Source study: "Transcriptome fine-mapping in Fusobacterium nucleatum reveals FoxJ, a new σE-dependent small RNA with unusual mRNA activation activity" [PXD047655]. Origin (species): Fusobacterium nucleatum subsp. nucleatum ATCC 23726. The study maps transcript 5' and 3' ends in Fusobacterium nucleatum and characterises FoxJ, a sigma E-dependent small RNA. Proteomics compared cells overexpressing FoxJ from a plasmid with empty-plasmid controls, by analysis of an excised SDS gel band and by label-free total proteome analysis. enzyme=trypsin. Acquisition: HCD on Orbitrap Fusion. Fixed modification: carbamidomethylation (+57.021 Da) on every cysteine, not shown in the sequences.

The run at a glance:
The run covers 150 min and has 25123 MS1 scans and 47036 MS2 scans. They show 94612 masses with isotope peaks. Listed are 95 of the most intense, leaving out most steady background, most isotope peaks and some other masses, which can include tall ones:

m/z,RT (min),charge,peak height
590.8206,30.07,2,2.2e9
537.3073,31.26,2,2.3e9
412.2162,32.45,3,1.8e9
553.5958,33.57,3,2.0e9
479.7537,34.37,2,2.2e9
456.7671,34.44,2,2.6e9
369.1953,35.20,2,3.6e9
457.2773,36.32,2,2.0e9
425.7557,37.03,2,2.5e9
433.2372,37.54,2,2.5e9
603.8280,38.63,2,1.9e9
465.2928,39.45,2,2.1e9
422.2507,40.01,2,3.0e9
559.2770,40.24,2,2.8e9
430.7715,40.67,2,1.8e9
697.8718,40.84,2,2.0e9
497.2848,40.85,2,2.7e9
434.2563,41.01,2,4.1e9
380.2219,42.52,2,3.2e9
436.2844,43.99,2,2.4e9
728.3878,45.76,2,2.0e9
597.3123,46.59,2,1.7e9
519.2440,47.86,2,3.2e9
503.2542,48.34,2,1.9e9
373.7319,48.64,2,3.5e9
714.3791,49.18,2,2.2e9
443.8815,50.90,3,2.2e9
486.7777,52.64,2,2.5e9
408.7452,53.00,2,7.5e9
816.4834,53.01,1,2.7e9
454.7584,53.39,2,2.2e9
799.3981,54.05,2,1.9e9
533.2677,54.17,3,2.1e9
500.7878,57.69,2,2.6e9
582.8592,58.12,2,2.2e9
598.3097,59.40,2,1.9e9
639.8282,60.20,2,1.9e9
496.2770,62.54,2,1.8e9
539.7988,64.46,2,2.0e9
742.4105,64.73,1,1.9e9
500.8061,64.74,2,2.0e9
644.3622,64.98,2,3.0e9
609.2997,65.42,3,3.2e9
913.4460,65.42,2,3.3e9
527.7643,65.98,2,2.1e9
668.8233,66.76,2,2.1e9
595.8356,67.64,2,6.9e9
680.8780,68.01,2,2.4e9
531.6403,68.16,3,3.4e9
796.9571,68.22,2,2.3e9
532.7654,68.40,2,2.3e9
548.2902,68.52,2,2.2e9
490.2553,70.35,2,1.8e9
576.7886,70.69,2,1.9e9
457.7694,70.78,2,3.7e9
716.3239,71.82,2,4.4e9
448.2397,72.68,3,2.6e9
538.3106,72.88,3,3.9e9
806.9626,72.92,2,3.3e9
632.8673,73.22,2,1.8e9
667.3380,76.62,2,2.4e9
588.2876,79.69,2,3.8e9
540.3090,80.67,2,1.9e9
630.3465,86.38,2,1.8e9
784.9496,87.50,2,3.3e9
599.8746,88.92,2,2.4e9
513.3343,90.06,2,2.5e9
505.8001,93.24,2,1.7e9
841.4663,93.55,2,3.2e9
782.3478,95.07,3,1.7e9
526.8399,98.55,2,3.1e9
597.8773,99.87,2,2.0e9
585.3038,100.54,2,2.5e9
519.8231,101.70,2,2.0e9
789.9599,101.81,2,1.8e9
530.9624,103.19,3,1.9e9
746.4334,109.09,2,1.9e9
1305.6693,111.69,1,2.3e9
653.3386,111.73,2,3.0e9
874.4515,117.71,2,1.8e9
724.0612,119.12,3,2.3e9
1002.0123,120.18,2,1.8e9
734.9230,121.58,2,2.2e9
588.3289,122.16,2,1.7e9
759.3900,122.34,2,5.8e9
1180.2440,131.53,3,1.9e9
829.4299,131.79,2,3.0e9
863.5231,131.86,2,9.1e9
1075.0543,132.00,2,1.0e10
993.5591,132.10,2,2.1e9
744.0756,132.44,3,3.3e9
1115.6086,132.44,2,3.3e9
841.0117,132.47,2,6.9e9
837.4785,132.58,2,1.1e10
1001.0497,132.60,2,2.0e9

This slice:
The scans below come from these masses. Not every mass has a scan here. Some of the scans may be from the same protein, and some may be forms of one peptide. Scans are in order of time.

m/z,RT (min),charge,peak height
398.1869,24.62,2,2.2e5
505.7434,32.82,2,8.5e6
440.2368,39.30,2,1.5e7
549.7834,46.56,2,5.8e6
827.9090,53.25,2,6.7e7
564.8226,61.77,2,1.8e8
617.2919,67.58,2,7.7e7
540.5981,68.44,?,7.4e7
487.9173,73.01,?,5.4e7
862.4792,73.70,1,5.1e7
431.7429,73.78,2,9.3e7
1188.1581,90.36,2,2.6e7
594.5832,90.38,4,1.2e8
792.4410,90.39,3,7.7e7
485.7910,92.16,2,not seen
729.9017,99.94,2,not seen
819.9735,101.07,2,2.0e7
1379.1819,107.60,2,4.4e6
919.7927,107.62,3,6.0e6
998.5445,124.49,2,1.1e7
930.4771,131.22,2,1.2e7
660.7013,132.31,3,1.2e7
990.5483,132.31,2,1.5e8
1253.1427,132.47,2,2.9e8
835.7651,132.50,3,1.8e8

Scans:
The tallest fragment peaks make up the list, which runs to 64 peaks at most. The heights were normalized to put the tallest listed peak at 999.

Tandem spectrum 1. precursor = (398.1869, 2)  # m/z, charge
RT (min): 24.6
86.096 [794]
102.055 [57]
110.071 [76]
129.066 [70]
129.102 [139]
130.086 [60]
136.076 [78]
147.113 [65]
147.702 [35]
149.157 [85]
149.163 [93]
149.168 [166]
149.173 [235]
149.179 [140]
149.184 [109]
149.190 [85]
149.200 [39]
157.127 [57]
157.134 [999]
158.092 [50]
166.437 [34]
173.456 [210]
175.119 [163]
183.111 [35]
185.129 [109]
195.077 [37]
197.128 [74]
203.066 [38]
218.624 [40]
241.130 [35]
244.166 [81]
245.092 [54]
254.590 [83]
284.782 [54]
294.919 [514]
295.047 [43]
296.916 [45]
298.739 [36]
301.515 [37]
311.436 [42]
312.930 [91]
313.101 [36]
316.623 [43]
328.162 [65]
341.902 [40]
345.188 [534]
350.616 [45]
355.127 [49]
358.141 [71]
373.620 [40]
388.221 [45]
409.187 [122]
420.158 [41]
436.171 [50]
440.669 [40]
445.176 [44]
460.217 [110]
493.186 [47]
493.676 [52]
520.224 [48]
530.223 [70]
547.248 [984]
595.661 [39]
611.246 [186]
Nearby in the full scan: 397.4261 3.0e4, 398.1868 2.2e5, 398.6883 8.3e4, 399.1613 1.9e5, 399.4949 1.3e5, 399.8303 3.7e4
What each peak is: no assignments
Putative peptide: none found

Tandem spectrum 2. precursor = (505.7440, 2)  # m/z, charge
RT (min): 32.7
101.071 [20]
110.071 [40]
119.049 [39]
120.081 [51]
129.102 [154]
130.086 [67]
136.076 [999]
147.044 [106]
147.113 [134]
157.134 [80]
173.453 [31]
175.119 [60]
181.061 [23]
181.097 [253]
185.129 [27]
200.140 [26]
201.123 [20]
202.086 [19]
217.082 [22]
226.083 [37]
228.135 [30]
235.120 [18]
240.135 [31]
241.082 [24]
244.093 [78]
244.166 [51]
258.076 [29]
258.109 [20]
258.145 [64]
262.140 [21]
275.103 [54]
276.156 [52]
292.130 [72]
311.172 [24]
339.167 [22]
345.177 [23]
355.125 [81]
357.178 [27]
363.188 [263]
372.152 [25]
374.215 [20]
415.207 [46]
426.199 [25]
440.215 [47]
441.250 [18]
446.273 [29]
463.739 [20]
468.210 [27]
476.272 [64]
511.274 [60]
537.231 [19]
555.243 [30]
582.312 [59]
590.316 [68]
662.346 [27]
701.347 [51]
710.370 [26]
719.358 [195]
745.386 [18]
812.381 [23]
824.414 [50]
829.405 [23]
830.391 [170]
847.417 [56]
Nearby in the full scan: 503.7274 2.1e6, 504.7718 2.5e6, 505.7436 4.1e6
What each peak is: Q immonium = 101.071 | y1-H2O = 129.102 | y1-NH3 = 130.086 | Y immonium = 136.076 | y1 = 147.113 | int NI-CO = 200.140 | int IS = 201.123 | int SE = 217.082 | int EN-H2O = 226.083 | int NI = 228.135 | int EN = 244.093 | int QE = 258.109 | y2-H2O = 258.145 | b2-NH3 = 275.103 | y2 = 276.156 | b2 = 292.130 | int ENI-H2O = 339.167 | y3-H2O = 345.177 | int ENI = 357.178 | y3 = 363.188 | int QEN = 372.152 | y7-H2O 2+ = 415.207 | y4 = 476.272 | y5 = 590.316 | y6-H2O = 701.347 | y6 = 719.358 | y7-H2O = 829.405 | y7-NH3 = 830.391 | y7 = 847.417
Putative peptide: YQENISEK
Est. probability: 99%

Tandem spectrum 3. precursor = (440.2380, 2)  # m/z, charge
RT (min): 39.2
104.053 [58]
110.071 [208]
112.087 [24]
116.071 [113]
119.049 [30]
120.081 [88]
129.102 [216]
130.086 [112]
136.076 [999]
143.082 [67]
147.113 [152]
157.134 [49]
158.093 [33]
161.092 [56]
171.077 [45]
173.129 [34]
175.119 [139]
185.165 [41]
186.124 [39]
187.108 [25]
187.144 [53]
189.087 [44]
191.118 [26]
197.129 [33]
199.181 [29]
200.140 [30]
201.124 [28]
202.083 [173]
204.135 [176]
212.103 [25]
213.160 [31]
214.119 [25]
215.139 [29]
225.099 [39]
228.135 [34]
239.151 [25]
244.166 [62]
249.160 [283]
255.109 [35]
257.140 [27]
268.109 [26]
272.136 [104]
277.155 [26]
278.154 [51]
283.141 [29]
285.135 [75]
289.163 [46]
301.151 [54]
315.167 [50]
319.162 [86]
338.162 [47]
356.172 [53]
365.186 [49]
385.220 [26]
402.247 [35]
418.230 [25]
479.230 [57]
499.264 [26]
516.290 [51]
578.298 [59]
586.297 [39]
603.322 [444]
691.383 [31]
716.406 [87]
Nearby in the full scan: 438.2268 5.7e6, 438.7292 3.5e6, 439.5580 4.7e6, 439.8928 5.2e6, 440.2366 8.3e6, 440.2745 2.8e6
What each peak is: R-NH3 immonium = 112.087 | Y immonium = 136.076 | y1-NH3 = 158.093 | int LS-CO = 173.129 | y1 = 175.119 | int NI-CO = 200.140 | int LS = 201.124 | int SN = 202.083 | int NI = 228.135 | a2 = 249.160 | y2-NH3 = 272.136 | b2 = 277.155 | y2 = 289.163 | int LSN = 315.167 | y3-NH3 = 385.220 | y3 = 402.247 | y4-NH3 = 499.264 | y4 = 516.290 | y5-NH3 = 586.297 | y5 = 603.322 | y6 = 716.406
Putative peptide: YLSNINR
Est. probability: 99%

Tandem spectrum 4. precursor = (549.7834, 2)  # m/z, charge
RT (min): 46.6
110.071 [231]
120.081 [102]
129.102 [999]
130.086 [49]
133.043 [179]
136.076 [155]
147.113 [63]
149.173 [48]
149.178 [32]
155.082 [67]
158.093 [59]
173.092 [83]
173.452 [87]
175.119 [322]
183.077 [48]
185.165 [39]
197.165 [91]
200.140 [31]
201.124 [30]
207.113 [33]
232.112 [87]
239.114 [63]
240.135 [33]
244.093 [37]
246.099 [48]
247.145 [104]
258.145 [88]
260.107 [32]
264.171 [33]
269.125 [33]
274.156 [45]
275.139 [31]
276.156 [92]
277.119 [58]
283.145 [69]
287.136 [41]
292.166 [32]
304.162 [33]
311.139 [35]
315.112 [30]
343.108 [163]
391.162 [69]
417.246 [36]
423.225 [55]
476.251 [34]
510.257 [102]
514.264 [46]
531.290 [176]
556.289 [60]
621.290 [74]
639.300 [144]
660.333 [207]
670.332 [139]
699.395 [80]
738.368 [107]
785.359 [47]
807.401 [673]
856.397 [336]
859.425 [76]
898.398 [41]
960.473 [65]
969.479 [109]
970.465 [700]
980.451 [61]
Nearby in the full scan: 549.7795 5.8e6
What each peak is: F immonium = 120.081 | Y immonium = 136.076 | y1-NH3 = 158.093 | y1 = 175.119 | a2 = 264.171 | b2-H2O = 274.156 | b2-NH3 = 275.139 | y2-NH3 = 287.136 | b2 = 292.166 | y2 = 304.162 | int FEN = 391.162 | y3 = 417.246 | y4-NH3 = 514.264 | y4 = 531.290 | y5 = 660.333 | y6 = 807.401 | y7 = 970.465
Putative peptide: KYFENIER
Est. probability: 99%
Probably co-isolated: EACVESFEK [z=2] - y1 = 147.113 | y2 = 276.156 | y3 = 423.225 | y4 = 510.257 | y5 = 639.300 | y6 = 738.368 | y7 = 898.398

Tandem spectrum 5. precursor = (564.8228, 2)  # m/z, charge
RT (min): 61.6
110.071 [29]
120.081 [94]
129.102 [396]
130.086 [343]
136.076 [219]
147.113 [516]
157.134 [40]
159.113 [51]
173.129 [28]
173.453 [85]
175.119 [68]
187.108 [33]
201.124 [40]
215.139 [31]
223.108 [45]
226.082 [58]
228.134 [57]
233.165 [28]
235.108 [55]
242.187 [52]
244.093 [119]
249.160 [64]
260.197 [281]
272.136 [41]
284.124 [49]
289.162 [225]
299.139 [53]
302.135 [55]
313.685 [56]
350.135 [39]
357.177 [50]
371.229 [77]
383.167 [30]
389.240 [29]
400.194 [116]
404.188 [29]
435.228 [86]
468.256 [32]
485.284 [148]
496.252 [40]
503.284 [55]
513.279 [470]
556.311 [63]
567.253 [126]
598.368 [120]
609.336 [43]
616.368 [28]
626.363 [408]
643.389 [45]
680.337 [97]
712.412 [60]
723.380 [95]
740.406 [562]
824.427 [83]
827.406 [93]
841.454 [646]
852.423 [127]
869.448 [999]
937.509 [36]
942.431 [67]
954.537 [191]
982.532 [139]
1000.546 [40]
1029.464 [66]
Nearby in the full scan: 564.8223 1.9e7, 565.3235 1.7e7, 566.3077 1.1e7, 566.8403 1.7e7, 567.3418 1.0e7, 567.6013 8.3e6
What each peak is: y1-H2O = 129.102 | y1-NH3 = 130.086 | y1 = 147.113 | int EN-H2O = 226.082 | int NI = 228.134 | y2-H2O = 242.187 | int EN = 244.093 | y2 = 260.197 | b5 2+ = 313.685 | int ENI = 357.177 | y3-H2O = 371.229 | b3-NH3 = 383.167 | y3 = 389.240 | b3 = 400.194 | b7 2+ = 435.228 | a4 = 485.284 | b4-NH3 = 496.252 | y4 = 503.284 | b4 = 513.279 | parent-NH3 2+ = 556.311 | a5 = 598.368 | b5-NH3 = 609.336 | y5 = 616.368 | b5 = 626.363 | a6 = 712.412 | b6-NH3 = 723.380 | b6 = 740.406 | a7 = 841.454 | b7-NH3 = 852.423 | b7 = 869.448 | a8 = 954.537 | b8 = 982.532
Putative peptide: RENILNELK
Est. probability: 99%

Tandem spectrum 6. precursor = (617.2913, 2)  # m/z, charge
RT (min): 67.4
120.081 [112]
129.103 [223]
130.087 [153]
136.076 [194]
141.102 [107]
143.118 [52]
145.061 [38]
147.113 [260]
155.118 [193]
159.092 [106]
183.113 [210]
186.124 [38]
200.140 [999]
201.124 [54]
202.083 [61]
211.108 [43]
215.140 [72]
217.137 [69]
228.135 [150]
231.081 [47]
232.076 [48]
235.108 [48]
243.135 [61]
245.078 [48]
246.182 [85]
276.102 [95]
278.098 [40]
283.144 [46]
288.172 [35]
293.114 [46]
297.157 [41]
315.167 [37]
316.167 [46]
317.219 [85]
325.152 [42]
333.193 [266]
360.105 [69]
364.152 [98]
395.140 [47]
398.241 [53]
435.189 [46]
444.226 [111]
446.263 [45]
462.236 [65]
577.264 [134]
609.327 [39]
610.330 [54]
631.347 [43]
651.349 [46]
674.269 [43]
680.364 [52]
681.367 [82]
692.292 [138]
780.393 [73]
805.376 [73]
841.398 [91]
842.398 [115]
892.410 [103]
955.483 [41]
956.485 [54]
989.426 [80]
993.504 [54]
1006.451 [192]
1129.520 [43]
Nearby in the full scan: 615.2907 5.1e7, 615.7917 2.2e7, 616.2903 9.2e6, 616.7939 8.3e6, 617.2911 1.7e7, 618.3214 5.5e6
What each peak is: y1-H2O = 129.103 | y1-NH3 = 130.087 | y1 = 147.113 | W immonium = 159.092 | int SL-H2O = 183.113 | a2 = 200.140 | int SL = 201.124 | int NS = 202.083 | b2-NH3 = 211.108 | b2 = 228.135 | int DE = 245.078 | int INS-H2O = 297.157 | int INS = 315.167 | y2-NH3 = 316.167 | b3-NH3 = 325.152 | y2 = 333.193 | int DDE = 360.105 | y3-H2O = 444.226 | y3 = 462.236 | y4 = 577.264 | y5 = 692.292 | y6 = 805.376 | y7 = 892.410 | y8-NH3 = 989.426 | y8 = 1006.451
Putative peptide: NINSLDDEWK
Est. probability: 99%

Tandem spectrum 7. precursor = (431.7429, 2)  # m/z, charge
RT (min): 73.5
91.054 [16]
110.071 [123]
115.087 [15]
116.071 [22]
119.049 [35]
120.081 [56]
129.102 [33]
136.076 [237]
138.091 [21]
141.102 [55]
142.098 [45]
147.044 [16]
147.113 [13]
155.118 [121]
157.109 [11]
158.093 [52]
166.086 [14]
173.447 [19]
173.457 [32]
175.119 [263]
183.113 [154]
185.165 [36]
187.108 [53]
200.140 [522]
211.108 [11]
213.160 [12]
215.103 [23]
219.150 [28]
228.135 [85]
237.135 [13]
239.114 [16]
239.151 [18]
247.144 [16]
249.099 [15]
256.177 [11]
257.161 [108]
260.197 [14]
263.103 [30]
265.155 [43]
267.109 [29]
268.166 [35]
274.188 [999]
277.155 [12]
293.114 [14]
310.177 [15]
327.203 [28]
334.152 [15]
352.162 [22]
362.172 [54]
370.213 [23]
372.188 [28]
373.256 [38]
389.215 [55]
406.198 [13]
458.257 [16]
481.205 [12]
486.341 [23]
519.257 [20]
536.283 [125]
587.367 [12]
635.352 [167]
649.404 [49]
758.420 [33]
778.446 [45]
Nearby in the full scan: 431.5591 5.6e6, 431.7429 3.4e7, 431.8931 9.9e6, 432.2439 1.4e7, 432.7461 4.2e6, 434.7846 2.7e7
What each peak is: F immonium = 120.081 | y1-H2O = 157.109 | y1-NH3 = 158.093 | y1 = 175.119 | int LV-CO = 185.165 | int DV-CO = 187.108 | a2 = 200.140 | b2-NH3 = 211.108 | int LV = 213.160 | int DV = 215.103 | int VF-CO = 219.150 | b2 = 228.135 | int VF = 247.144 | y2-H2O = 256.177 | y2-NH3 = 257.161 | int FD = 263.103 | y2 = 274.188 | b3-NH3 = 310.177 | b3 = 327.203 | int VFD = 362.172 | y3-NH3 = 372.188 | y3 = 389.215 | y4-NH3 = 519.257 | y4 = 536.283 | y5 = 635.352
Putative peptide: NLVFDVR
Est. probability: 99%
Probably co-isolated: YDVHEYLVVR [z=3] - y3 = 373.256 | y4 = 486.341 | y5 = 649.404 | y6 = 778.446

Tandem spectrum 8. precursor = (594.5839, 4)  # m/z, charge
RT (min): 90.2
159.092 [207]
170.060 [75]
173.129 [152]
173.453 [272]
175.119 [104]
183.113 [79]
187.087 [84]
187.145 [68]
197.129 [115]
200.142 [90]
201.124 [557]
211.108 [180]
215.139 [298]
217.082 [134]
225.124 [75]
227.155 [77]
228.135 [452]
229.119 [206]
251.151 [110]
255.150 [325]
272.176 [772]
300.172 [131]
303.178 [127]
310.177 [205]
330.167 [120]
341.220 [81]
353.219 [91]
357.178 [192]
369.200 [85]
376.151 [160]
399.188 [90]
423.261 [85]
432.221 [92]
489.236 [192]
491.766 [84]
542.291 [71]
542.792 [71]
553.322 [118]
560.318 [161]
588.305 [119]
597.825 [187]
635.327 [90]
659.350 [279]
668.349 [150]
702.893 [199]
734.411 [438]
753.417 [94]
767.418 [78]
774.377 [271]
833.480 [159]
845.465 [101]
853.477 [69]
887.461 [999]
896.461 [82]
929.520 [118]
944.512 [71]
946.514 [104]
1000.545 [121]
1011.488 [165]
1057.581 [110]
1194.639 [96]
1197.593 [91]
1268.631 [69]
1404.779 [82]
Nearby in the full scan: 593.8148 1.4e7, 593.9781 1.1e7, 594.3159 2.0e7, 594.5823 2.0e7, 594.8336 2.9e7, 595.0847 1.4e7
What each peak is: a2 = 200.142 | b2-NH3 = 211.108 | b2 = 228.135 | y2 = 310.177 | int ITD = 330.167 | b3 = 341.220 | y3 = 423.261 | y4 = 560.318 | y10 2+ = 597.825 | y12 2+ = 702.893 | y13 2+ = 753.417 | y15 2+ = 853.477 | y8 = 929.520 | y9 = 1057.581 | y10 = 1194.639 | y12 = 1404.779
Putative peptide: VQITDLSITPLHQANAIHIYK
Est. probability: 99%
Probably co-isolated: EIGVIASVDEVDAIGHR [z=3] - y1 = 175.119 | y3 = 369.200 | y5 = 553.322 | y6 = 668.349 | y7 = 767.418 | y8 = 896.461 | y9 = 1011.488 | y11 = 1197.593 | y12 = 1268.631

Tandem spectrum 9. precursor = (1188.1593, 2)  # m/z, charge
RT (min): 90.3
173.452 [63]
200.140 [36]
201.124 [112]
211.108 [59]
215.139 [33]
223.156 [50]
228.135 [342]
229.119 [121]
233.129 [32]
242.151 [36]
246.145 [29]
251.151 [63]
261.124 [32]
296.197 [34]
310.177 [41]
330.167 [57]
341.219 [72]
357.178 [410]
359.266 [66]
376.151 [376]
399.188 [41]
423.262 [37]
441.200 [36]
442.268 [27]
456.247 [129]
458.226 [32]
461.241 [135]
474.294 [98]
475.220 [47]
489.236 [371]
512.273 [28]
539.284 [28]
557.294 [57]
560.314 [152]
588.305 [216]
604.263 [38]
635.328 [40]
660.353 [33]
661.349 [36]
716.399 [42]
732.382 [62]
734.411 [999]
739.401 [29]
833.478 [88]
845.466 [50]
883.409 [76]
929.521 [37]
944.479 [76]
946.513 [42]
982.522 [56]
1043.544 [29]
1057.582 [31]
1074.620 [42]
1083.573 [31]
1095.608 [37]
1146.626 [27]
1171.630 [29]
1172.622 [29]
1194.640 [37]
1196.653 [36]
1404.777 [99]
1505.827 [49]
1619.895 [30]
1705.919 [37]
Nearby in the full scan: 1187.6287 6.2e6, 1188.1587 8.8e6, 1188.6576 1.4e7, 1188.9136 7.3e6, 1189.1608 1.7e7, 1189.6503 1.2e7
Same neutral mass as scan 8, at another charge and at about the same time. The peaks in common include scan 8's b2, b3, y2, y3, y8, y9, y10 and y12.
What each peak is: a2 = 200.140 | b2-NH3 = 211.108 | b2 = 228.135 | y2 = 310.177 | int ITD = 330.167 | b3 = 341.219 | y3 = 423.262 | b4 = 442.268 | int QITD = 458.226 | b5-H2O = 539.284 | b5 = 557.294 | b7-H2O = 739.401 | y8 = 929.521 | y9 = 1057.582 | y10 = 1194.640 | y12 = 1404.777 | y13 = 1505.827
Putative peptide: VQITDLSITPLHQANAIHIYK
Est. probability: 99%

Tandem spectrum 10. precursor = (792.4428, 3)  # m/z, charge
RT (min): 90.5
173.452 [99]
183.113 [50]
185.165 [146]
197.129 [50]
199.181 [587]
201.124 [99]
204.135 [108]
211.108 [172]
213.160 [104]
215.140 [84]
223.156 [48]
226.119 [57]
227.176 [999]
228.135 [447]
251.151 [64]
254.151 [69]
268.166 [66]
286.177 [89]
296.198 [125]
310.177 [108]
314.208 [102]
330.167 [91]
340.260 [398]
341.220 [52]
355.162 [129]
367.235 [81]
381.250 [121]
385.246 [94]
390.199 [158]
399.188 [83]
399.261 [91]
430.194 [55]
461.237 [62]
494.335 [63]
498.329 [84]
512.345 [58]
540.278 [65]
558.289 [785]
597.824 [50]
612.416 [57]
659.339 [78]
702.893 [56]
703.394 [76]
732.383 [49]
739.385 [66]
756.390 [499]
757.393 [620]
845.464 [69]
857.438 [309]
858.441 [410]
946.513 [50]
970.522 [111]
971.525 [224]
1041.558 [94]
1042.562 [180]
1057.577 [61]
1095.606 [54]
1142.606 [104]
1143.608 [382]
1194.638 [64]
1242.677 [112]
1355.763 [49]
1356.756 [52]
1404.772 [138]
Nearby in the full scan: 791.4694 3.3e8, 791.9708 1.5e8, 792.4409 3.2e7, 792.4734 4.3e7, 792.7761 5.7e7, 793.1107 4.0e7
Same neutral mass as scan 8, in a different charge state and at about the same time. Shared peaks include that scan's b2, b3, y2, y9, y10, y10 2+, y12 and y12 2+.
What each peak is: b2-NH3 = 211.108 | b2 = 228.135 | y2 = 310.177 | b3 = 341.220 | y10 2+ = 597.824 | y12 2+ = 702.893 | y12 2+ M+1 = 703.394 | y9 = 1057.577 | y10 = 1194.638 | y12 = 1404.772
Putative peptide: VQITDLSITPLHQANAIHIYK
Est. probability: 90%
Probably co-isolated: LILVTAITPTPAGEGK [z=2] - y2 = 204.135 | b2 = 227.176 | b3 = 340.260 | y4 = 390.199 | y5 = 461.237 | y6 = 558.289 | y7 = 659.339 | y8 = 756.390 | y9 = 857.438 | y10 = 970.522 | y11 = 1041.558 | y12 = 1142.606

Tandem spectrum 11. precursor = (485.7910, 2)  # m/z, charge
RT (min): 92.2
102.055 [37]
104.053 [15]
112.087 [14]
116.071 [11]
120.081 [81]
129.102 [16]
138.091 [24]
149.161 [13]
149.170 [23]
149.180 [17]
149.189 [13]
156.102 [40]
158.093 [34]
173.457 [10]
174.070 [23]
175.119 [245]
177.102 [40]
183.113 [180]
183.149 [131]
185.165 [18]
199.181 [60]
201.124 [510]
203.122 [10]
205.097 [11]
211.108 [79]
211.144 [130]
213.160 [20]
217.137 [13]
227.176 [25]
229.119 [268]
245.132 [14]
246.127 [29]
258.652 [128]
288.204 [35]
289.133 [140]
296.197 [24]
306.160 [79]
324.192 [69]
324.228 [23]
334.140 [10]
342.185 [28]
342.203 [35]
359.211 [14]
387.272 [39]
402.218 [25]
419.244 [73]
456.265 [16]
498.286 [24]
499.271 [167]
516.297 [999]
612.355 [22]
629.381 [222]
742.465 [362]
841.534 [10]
What each peak is: a1 = 102.055 | M immonium = 104.053 | R-NH3 immonium = 112.087 | y1-NH3 = 158.093 | y1 = 175.119 | int LP-CO = 183.149 | int VL-CO = 185.165 | int LL-CO = 199.181 | a2 = 201.124 | b2-H2O = 211.108 | int LP = 211.144 | int VL = 213.160 | int IM-CO = 217.137 | int LL = 227.176 | b2 = 229.119 | int IM = 245.132 | y4 2+ = 258.652 | y2-NH3 = 289.133 | y2 = 306.160 | b3-H2O = 324.192 | int LLP = 324.228 | int PIM = 342.185 | b3 = 342.203 | y3-NH3 = 402.218 | y3 = 419.244 | y4-H2O = 498.286 | y4-NH3 = 499.271 | y4 = 516.297 | y5-NH3 = 612.355 | y5 = 629.381 | y6 = 742.465 | y7 = 841.534
Putative peptide: EVLLPIMR
Est. probability: 99%

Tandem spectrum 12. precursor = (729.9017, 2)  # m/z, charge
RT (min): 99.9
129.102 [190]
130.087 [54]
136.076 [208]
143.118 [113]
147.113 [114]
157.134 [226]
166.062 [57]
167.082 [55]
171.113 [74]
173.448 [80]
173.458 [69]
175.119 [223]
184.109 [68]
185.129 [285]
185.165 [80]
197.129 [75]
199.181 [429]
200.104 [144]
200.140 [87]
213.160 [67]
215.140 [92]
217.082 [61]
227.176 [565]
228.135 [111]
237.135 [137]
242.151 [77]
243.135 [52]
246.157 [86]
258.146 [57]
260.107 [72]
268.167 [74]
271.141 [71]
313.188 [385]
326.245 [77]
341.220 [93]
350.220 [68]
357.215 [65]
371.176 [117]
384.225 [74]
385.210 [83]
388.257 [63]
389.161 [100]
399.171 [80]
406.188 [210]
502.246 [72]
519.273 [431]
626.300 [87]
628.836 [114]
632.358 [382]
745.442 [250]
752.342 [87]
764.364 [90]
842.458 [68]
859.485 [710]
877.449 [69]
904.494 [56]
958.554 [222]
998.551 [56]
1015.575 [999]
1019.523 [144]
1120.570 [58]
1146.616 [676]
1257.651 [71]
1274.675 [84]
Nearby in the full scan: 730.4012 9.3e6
What each peak is: a2 = 157.134 | y1 = 175.119 | b2 = 185.129 | int LI-CO = 199.181 | int AQ = 200.104 | int NL-CO = 200.140 | int LI = 227.176 | int NL = 228.135 | y2 = 246.157 | int QM = 260.107 | int GVN = 271.141 | b3 = 313.188 | int NLI = 341.220 | int GVNL = 384.225 | y3-NH3 = 389.161 | y3 = 406.188 | y4-NH3 = 502.246 | y4 = 519.273 | y5 = 632.358 | y6 = 745.442 | y7-NH3 = 842.458 | y7 = 859.485 | y8 = 958.554 | y9-NH3 = 998.551 | y9 = 1015.575 | y10 = 1146.616 | y11-NH3 = 1257.651 | y11 = 1274.675
Putative peptide: LAQMGVNLILCAR
Est. probability: 99%

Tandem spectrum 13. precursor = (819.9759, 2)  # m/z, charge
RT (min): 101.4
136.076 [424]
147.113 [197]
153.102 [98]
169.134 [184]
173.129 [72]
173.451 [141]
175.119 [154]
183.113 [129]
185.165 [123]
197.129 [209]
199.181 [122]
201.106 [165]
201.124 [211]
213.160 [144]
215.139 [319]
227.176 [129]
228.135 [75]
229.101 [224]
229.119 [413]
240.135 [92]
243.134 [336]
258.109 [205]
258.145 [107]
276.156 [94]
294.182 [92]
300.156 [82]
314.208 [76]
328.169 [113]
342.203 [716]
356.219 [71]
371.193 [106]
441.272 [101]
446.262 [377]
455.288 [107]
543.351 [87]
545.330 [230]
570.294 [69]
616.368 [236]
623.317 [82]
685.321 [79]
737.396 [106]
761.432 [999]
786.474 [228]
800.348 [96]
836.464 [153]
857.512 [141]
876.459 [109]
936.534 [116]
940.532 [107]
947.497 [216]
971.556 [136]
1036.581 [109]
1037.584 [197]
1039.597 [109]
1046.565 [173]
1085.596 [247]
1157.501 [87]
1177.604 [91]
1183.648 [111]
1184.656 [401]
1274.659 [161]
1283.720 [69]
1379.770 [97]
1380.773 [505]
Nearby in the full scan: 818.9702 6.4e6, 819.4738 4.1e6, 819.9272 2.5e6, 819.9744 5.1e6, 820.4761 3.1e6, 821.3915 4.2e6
What each peak is: y1 = 147.113 | a2 = 201.124 | int AVG = 228.135 | b2 = 229.119 | y2-H2O = 258.145 | y2 = 276.156 | int GLE = 300.156 | a3 = 314.208 | b3 = 342.203 | int DILV = 441.272 | y4 = 446.262 | b4 = 455.288 | y5 = 545.330 | y6 = 616.368 | y8 = 786.474 | y9 = 857.512 | y10 = 971.556 | y11 = 1085.596 | y12 = 1184.656
Putative peptide: IDILVNNAGLAVGLEK
Est. probability: 99%
Probably co-isolated: GAKPVFTVVSSFIQR [z=2] - y1 = 175.119 | y6 = 737.396 | y7 = 836.464 | y9 = 1036.581 | y10 = 1183.648 | y12 = 1379.770

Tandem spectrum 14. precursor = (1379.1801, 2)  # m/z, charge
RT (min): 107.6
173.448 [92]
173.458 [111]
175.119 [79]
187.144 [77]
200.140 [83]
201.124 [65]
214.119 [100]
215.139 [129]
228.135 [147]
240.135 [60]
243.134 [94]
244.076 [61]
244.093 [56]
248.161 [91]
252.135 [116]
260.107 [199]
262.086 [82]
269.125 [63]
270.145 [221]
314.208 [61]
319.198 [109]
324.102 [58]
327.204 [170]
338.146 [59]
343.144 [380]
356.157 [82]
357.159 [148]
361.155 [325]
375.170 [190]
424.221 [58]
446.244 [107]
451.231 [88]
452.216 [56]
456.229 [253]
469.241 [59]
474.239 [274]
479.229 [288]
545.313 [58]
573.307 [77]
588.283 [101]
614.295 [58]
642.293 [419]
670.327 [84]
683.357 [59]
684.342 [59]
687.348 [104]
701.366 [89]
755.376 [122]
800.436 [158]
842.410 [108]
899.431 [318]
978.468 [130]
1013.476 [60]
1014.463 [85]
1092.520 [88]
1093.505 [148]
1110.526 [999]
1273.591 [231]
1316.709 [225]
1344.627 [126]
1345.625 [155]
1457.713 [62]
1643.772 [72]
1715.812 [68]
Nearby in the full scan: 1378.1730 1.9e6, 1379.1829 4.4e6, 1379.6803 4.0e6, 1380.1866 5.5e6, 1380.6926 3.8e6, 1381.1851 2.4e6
What each peak is: int TI-CO = 187.144 | int NI-CO = 200.140 | int SI = 201.124 | int VN = 214.119 | int TI = 215.139 | int NI = 228.135 | int EI = 243.134 | int CT-H2O = 244.076 | y2 = 248.161 | b2 = 260.107 | int CT = 262.086 | int PNG = 269.125 | int TIV = 314.208 | y3 = 319.198 | int YC = 324.102 | int IVN = 327.204 | b3-H2O = 343.144 | int PNGS = 356.157 | int CTI-H2O = 357.159 | b3 = 361.155 | int CTI = 375.170 | a4 = 446.244 | b4-H2O = 456.229 | int PNGSI = 469.241 | b4 = 474.239 | y4 = 479.229 | a5 = 545.313 | b5 = 573.307 | y5 = 642.293 | b6-NH3 = 670.327 | b6 = 687.348 | y6 = 755.376 | b7 = 800.436 | y7 = 842.410 | y8 = 899.431 | y9 = 1013.476 | y10-H2O = 1092.520 | y10-NH3 = 1093.505 | y10 = 1110.526 | y11 = 1273.591 | y12 = 1344.627 | y12 M+1 = 1345.625 | y13 = 1457.713 | y15 = 1643.772
Putative peptide: VCTIVNIGSVAGEIAYPNGSIYCATK
Est. probability: 99%

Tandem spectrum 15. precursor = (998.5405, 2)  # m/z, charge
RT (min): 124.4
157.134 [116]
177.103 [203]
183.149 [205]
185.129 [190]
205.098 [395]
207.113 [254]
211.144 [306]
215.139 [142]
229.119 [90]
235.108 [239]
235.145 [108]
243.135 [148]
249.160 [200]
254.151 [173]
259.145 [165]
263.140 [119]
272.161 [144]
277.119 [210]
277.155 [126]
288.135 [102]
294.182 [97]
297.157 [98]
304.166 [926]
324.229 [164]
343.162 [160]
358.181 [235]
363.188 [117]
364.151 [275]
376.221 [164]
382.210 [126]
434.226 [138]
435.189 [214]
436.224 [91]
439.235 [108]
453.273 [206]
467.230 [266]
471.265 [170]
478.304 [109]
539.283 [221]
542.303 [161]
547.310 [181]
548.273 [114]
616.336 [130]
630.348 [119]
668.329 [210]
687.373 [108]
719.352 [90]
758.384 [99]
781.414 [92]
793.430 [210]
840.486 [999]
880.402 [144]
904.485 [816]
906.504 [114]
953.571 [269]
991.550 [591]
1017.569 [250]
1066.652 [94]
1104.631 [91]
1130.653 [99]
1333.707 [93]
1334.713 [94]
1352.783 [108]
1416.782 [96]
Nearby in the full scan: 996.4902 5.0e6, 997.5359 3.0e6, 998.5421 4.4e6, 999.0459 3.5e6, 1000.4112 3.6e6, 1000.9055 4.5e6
What each peak is: a2 = 177.103 | b2 = 205.098 | b3 = 304.166 | int IIP = 324.229 | int PLM[+15.9949] = 358.181 | y3 = 363.188 | y4 = 434.226 | a4 = 439.235 | b4 = 467.230 | int IPLM[+15.9949] = 471.265 | int PLM[+15.9949]LA = 542.303 | y5 = 547.310 | y6-CH4SO = 630.348 | y8-CH4SO = 840.486 | y8 = 904.485 | y9-CH4SO = 953.571 | y9 = 1017.569 | y10-CH4SO = 1066.652 | y10 = 1130.653 | y13-CH4SO = 1352.783 | y13 = 1416.782
Putative peptide: GFVYIANTIIPLM[+15.9949]LATDK
Est. probability: 90%
Probably co-isolated: IASFEINDIPLIEYAASK [z=2] - b2 = 185.129 | b3 = 272.161 | y4 = 376.221 | y5 = 539.283 | b5 = 548.273 | y6 = 668.329 | y7 = 781.414 | y9 = 991.550 | y10 = 1104.631 | y12 = 1333.707

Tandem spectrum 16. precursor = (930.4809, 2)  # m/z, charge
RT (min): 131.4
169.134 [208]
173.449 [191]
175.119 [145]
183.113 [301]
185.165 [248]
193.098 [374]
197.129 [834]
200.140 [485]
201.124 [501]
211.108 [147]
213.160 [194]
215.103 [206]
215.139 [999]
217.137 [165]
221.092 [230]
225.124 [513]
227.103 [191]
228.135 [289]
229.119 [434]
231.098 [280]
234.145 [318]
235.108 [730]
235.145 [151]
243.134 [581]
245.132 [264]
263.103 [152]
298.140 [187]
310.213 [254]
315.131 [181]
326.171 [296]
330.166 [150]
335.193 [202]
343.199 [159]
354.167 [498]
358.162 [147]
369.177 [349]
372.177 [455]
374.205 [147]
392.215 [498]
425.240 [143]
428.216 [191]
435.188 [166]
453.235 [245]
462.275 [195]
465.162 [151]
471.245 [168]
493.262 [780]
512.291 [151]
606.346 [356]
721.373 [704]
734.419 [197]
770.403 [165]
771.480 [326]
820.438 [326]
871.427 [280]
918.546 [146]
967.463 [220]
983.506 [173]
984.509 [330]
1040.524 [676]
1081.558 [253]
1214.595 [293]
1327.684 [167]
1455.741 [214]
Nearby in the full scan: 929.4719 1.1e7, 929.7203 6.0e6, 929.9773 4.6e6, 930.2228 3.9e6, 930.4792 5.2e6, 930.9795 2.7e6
What each peak is: a2 = 235.108 | b2 = 263.103 | y4 = 462.275 | y7 = 771.480 | y8 = 918.546
Putative peptide: DFQN[+0.9840]GIYTFPVIMALK selected as M+2
Est. probability: 45%

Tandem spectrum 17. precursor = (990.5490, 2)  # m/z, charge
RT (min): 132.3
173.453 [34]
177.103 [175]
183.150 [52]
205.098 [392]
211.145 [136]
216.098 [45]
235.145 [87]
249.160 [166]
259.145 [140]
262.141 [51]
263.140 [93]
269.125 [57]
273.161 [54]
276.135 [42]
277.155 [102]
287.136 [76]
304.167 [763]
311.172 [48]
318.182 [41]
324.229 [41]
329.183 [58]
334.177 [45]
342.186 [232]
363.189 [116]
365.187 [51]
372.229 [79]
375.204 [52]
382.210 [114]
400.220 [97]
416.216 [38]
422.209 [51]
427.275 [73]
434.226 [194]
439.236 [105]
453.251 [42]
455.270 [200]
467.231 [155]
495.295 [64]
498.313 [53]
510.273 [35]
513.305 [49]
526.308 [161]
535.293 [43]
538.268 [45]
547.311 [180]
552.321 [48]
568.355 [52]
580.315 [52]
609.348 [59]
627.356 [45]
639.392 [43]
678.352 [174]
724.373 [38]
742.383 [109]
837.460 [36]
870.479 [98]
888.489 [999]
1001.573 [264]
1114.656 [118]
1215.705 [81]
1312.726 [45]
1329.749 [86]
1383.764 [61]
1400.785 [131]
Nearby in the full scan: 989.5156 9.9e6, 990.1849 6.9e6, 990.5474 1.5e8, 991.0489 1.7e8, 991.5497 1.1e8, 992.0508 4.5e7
Against scan 15, this peptide measures about 15.98 Da lighter. Shared peaks include scan 15's b2, b3, b4, y3, y4 and y5. Moved by the same mass: scan 15's y8 to 888.489, y9 to 1001.573, y10 to 1114.656, y13 to 1400.785.
What each peak is: a2 = 177.103 | int IP-CO = 183.150 | b2 = 205.098 | int IP = 211.145 | int NT = 216.098 | int VY-CO = 235.145 | int YI-CO = 249.160 | y2 = 262.141 | int VY = 263.140 | int ANT-H2O = 269.125 | int YI = 277.155 | int ANT = 287.136 | b3 = 304.167 | int NTI-H2O = 311.172 | int IIP = 324.229 | int NTI = 329.183 | int PLM = 342.186 | y3 = 363.189 | int IANT = 400.220 | y4-H2O = 416.216 | y4 = 434.226 | a4 = 439.236 | int IPLM = 455.270 | b4 = 467.231 | int PLMLA = 526.308 | y5 = 547.311 | a5 = 552.321 | b5 = 580.315 | int PLMLAT = 627.356 | y6 = 678.352 | y8-H2O = 870.479 | y8 = 888.489 | y9 = 1001.573 | y10 = 1114.656 | y11 = 1215.705 | y12-NH3 = 1312.726 | y12 = 1329.749 | y13-NH3 = 1383.764 | y13 = 1400.785
Putative peptide: GFVYIANTIIPLMLATDK
Est. probability: 99%

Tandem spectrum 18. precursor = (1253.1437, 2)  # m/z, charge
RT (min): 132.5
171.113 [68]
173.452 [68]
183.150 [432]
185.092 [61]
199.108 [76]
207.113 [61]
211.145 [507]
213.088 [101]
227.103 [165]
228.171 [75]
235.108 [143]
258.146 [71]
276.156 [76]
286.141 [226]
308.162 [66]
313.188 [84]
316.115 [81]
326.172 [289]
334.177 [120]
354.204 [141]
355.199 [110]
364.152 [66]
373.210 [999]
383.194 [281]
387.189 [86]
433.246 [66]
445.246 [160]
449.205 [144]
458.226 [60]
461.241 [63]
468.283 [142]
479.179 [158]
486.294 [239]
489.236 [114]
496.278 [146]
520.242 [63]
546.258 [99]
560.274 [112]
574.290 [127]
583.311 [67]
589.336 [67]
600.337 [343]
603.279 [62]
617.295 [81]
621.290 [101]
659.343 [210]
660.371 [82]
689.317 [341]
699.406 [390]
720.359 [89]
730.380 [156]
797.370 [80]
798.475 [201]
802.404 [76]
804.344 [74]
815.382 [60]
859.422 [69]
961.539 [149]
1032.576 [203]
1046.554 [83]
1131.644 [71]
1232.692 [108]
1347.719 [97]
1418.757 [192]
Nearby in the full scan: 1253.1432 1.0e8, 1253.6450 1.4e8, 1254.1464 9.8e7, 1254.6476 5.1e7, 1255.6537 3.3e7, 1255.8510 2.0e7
What each peak is: b2 = 171.113 | int PL-CO = 183.150 | int DP-CO = 185.092 | int PE-CO = 199.108 | int YA-CO = 207.113 | int PL = 211.145 | int DP = 213.088 | int PE = 227.103 | int YA = 235.108 | a3 = 258.146 | y2 = 276.156 | b3 = 286.141 | int VVN = 313.188 | int AED = 316.115 | int IDP = 326.172 | int VAY = 334.177 | y3-H2O = 355.199 | int YAE = 364.152 | y3 = 373.210 | b4 = 383.194 | int ADTV = 387.189 | int VAYV = 433.246 | int PLYA = 445.246 | y4-H2O = 468.283 | int YAED = 479.179 | y4 = 486.294 | int DPLY = 489.236 | b5 = 496.278 | int PLYAE = 574.290 | y5-NH3 = 583.311 | y5 = 600.337 | b6 = 659.343 | int PLYAED = 689.317 | y6 = 699.406 | b7 = 730.380 | y7 = 798.475 | b8 = 859.422 | y8 = 961.539 | y9 = 1032.576 | y10 = 1131.644 | y11 = 1232.692 | y12 = 1347.719 | y13 = 1418.757
Putative peptide: GIDPLYAEDIADTVAYVVNLPEK
Est. probability: 99%

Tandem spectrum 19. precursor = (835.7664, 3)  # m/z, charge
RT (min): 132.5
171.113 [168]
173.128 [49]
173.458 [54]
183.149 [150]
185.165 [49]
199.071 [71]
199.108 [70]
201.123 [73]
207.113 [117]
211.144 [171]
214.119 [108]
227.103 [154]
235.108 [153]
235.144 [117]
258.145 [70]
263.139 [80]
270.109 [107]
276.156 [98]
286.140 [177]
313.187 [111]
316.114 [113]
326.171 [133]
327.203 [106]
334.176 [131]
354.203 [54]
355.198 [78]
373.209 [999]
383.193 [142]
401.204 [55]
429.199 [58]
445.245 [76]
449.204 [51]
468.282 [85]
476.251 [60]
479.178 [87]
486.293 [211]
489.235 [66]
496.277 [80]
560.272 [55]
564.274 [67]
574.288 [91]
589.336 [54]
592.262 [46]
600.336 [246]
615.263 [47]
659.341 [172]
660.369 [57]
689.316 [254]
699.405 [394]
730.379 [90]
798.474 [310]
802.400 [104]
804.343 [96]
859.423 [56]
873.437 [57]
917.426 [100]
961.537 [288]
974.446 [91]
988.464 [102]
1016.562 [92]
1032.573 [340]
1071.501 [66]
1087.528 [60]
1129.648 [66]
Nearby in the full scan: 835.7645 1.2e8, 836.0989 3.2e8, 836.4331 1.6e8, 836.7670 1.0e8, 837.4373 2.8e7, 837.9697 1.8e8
The same neutral mass as scan 18, at another charge and at about the same time. The peaks in common include that scan's y2, y3, y4, y5, y6, y7, y8 and y9.
What each peak is: b2 = 171.113 | int TV-CO = 173.128 | int PL-CO = 183.149 | int PE-CO = 199.108 | int TV = 201.123 | int YA-CO = 207.113 | int PL = 211.144 | int VN = 214.119 | int PE = 227.103 | int YA = 235.108 | int YV-CO = 235.144 | a3 = 258.145 | int YV = 263.139 | y2 = 276.156 | b3 = 286.140 | int VVN = 313.187 | int AED = 316.114 | int IDP = 326.171 | int VNL = 327.203 | int VAY = 334.176 | y3-H2O = 355.198 | y3 = 373.209 | b4 = 383.193 | int IADT = 401.204 | int AEDI = 429.199 | int PLYA = 445.245 | y4-H2O = 468.282 | int YVVN = 476.251 | int YAED = 479.178 | y4 = 486.293 | int DPLY = 489.235 | b5 = 496.277 | int PLYAE = 574.288 | y5 = 600.336 | b6 = 659.341 | int PLYAED = 689.316 | y6 = 699.405 | b7 = 730.379 | y7 = 798.474 | b8 = 859.423 | y8 = 961.537 | b9 = 974.446 | y9 = 1032.573 | b10 = 1087.528
Putative peptide: GIDPLYAEDIADTVAYVVNLPEK
Est. probability: 99%

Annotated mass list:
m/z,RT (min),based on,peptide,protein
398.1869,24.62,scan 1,unknown,-
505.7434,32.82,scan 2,YQENISEK,Polyprenyl synthetase (D5REL9)
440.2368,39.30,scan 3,YLSNINR,Polyprenyl synthetase (D5REL9)
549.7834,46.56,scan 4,KYFENIER,Polyprenyl synthetase (D5REL9)
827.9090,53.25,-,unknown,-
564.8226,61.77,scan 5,RENILNELK,sdh2
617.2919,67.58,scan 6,NINSLDDEWK,sdh2
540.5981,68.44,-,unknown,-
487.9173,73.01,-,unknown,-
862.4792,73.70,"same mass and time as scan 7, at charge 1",NLVFDVR,sdh2
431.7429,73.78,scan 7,NLVFDVR,sdh2
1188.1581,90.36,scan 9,VQITDLSITPLHQANAIHIYK,sdh2
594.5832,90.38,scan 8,VQITDLSITPLHQANAIHIYK,sdh2
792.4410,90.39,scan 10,VQITDLSITPLHQANAIHIYK,sdh2
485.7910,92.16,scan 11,EVLLPIMR,Polyprenyl synthetase (D5REL9)
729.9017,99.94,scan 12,LAQMGVNLILCAR,sdh2
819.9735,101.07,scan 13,IDILVNNAGLAVGLEK,sdh2
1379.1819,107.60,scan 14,VCTIVNIGSVAGEIAYPNGSIYCATK,sdh2
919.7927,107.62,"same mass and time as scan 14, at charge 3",VCTIVNIGSVAGEIAYPNGSIYCATK,sdh2
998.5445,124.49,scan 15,GFVYIANTIIPLM[+15.9949]LATDK,sdh2
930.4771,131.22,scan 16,DFQN[+0.9840]GIYTFPVIMALK selected as M+2 (only a guess),"Polyprenyl synthetase (D5REL9), if the peptide is right"
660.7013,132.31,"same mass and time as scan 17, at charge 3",GFVYIANTIIPLMLATDK,sdh2
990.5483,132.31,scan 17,GFVYIANTIIPLMLATDK,sdh2
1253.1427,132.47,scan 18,GIDPLYAEDIADTVAYVVNLPEK,sdh2
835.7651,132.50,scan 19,GIDPLYAEDIADTVAYVVNLPEK,sdh2

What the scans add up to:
- Scans 2, 3, 4 and 11: 4 peptides of Polyprenyl synthetase (HMPREF0397_1654, D5REL9). These scans cover residues 155-170, 252-259 and 293-299 of its 326 residues. Scan 16 may belong here too.
- Scans 5, 6, 7, 8, 9, 10, 12, 13, 14, 15, 17, 18 and 19: 9 peptides of Oxidoreductase, short chain dehydrogenase/reductase family protein (sdh2, D5RB91). These scans cover residues 28-49, 62-68, 76-85, 87-102, 121-164 and 215-258 of its 260 residues.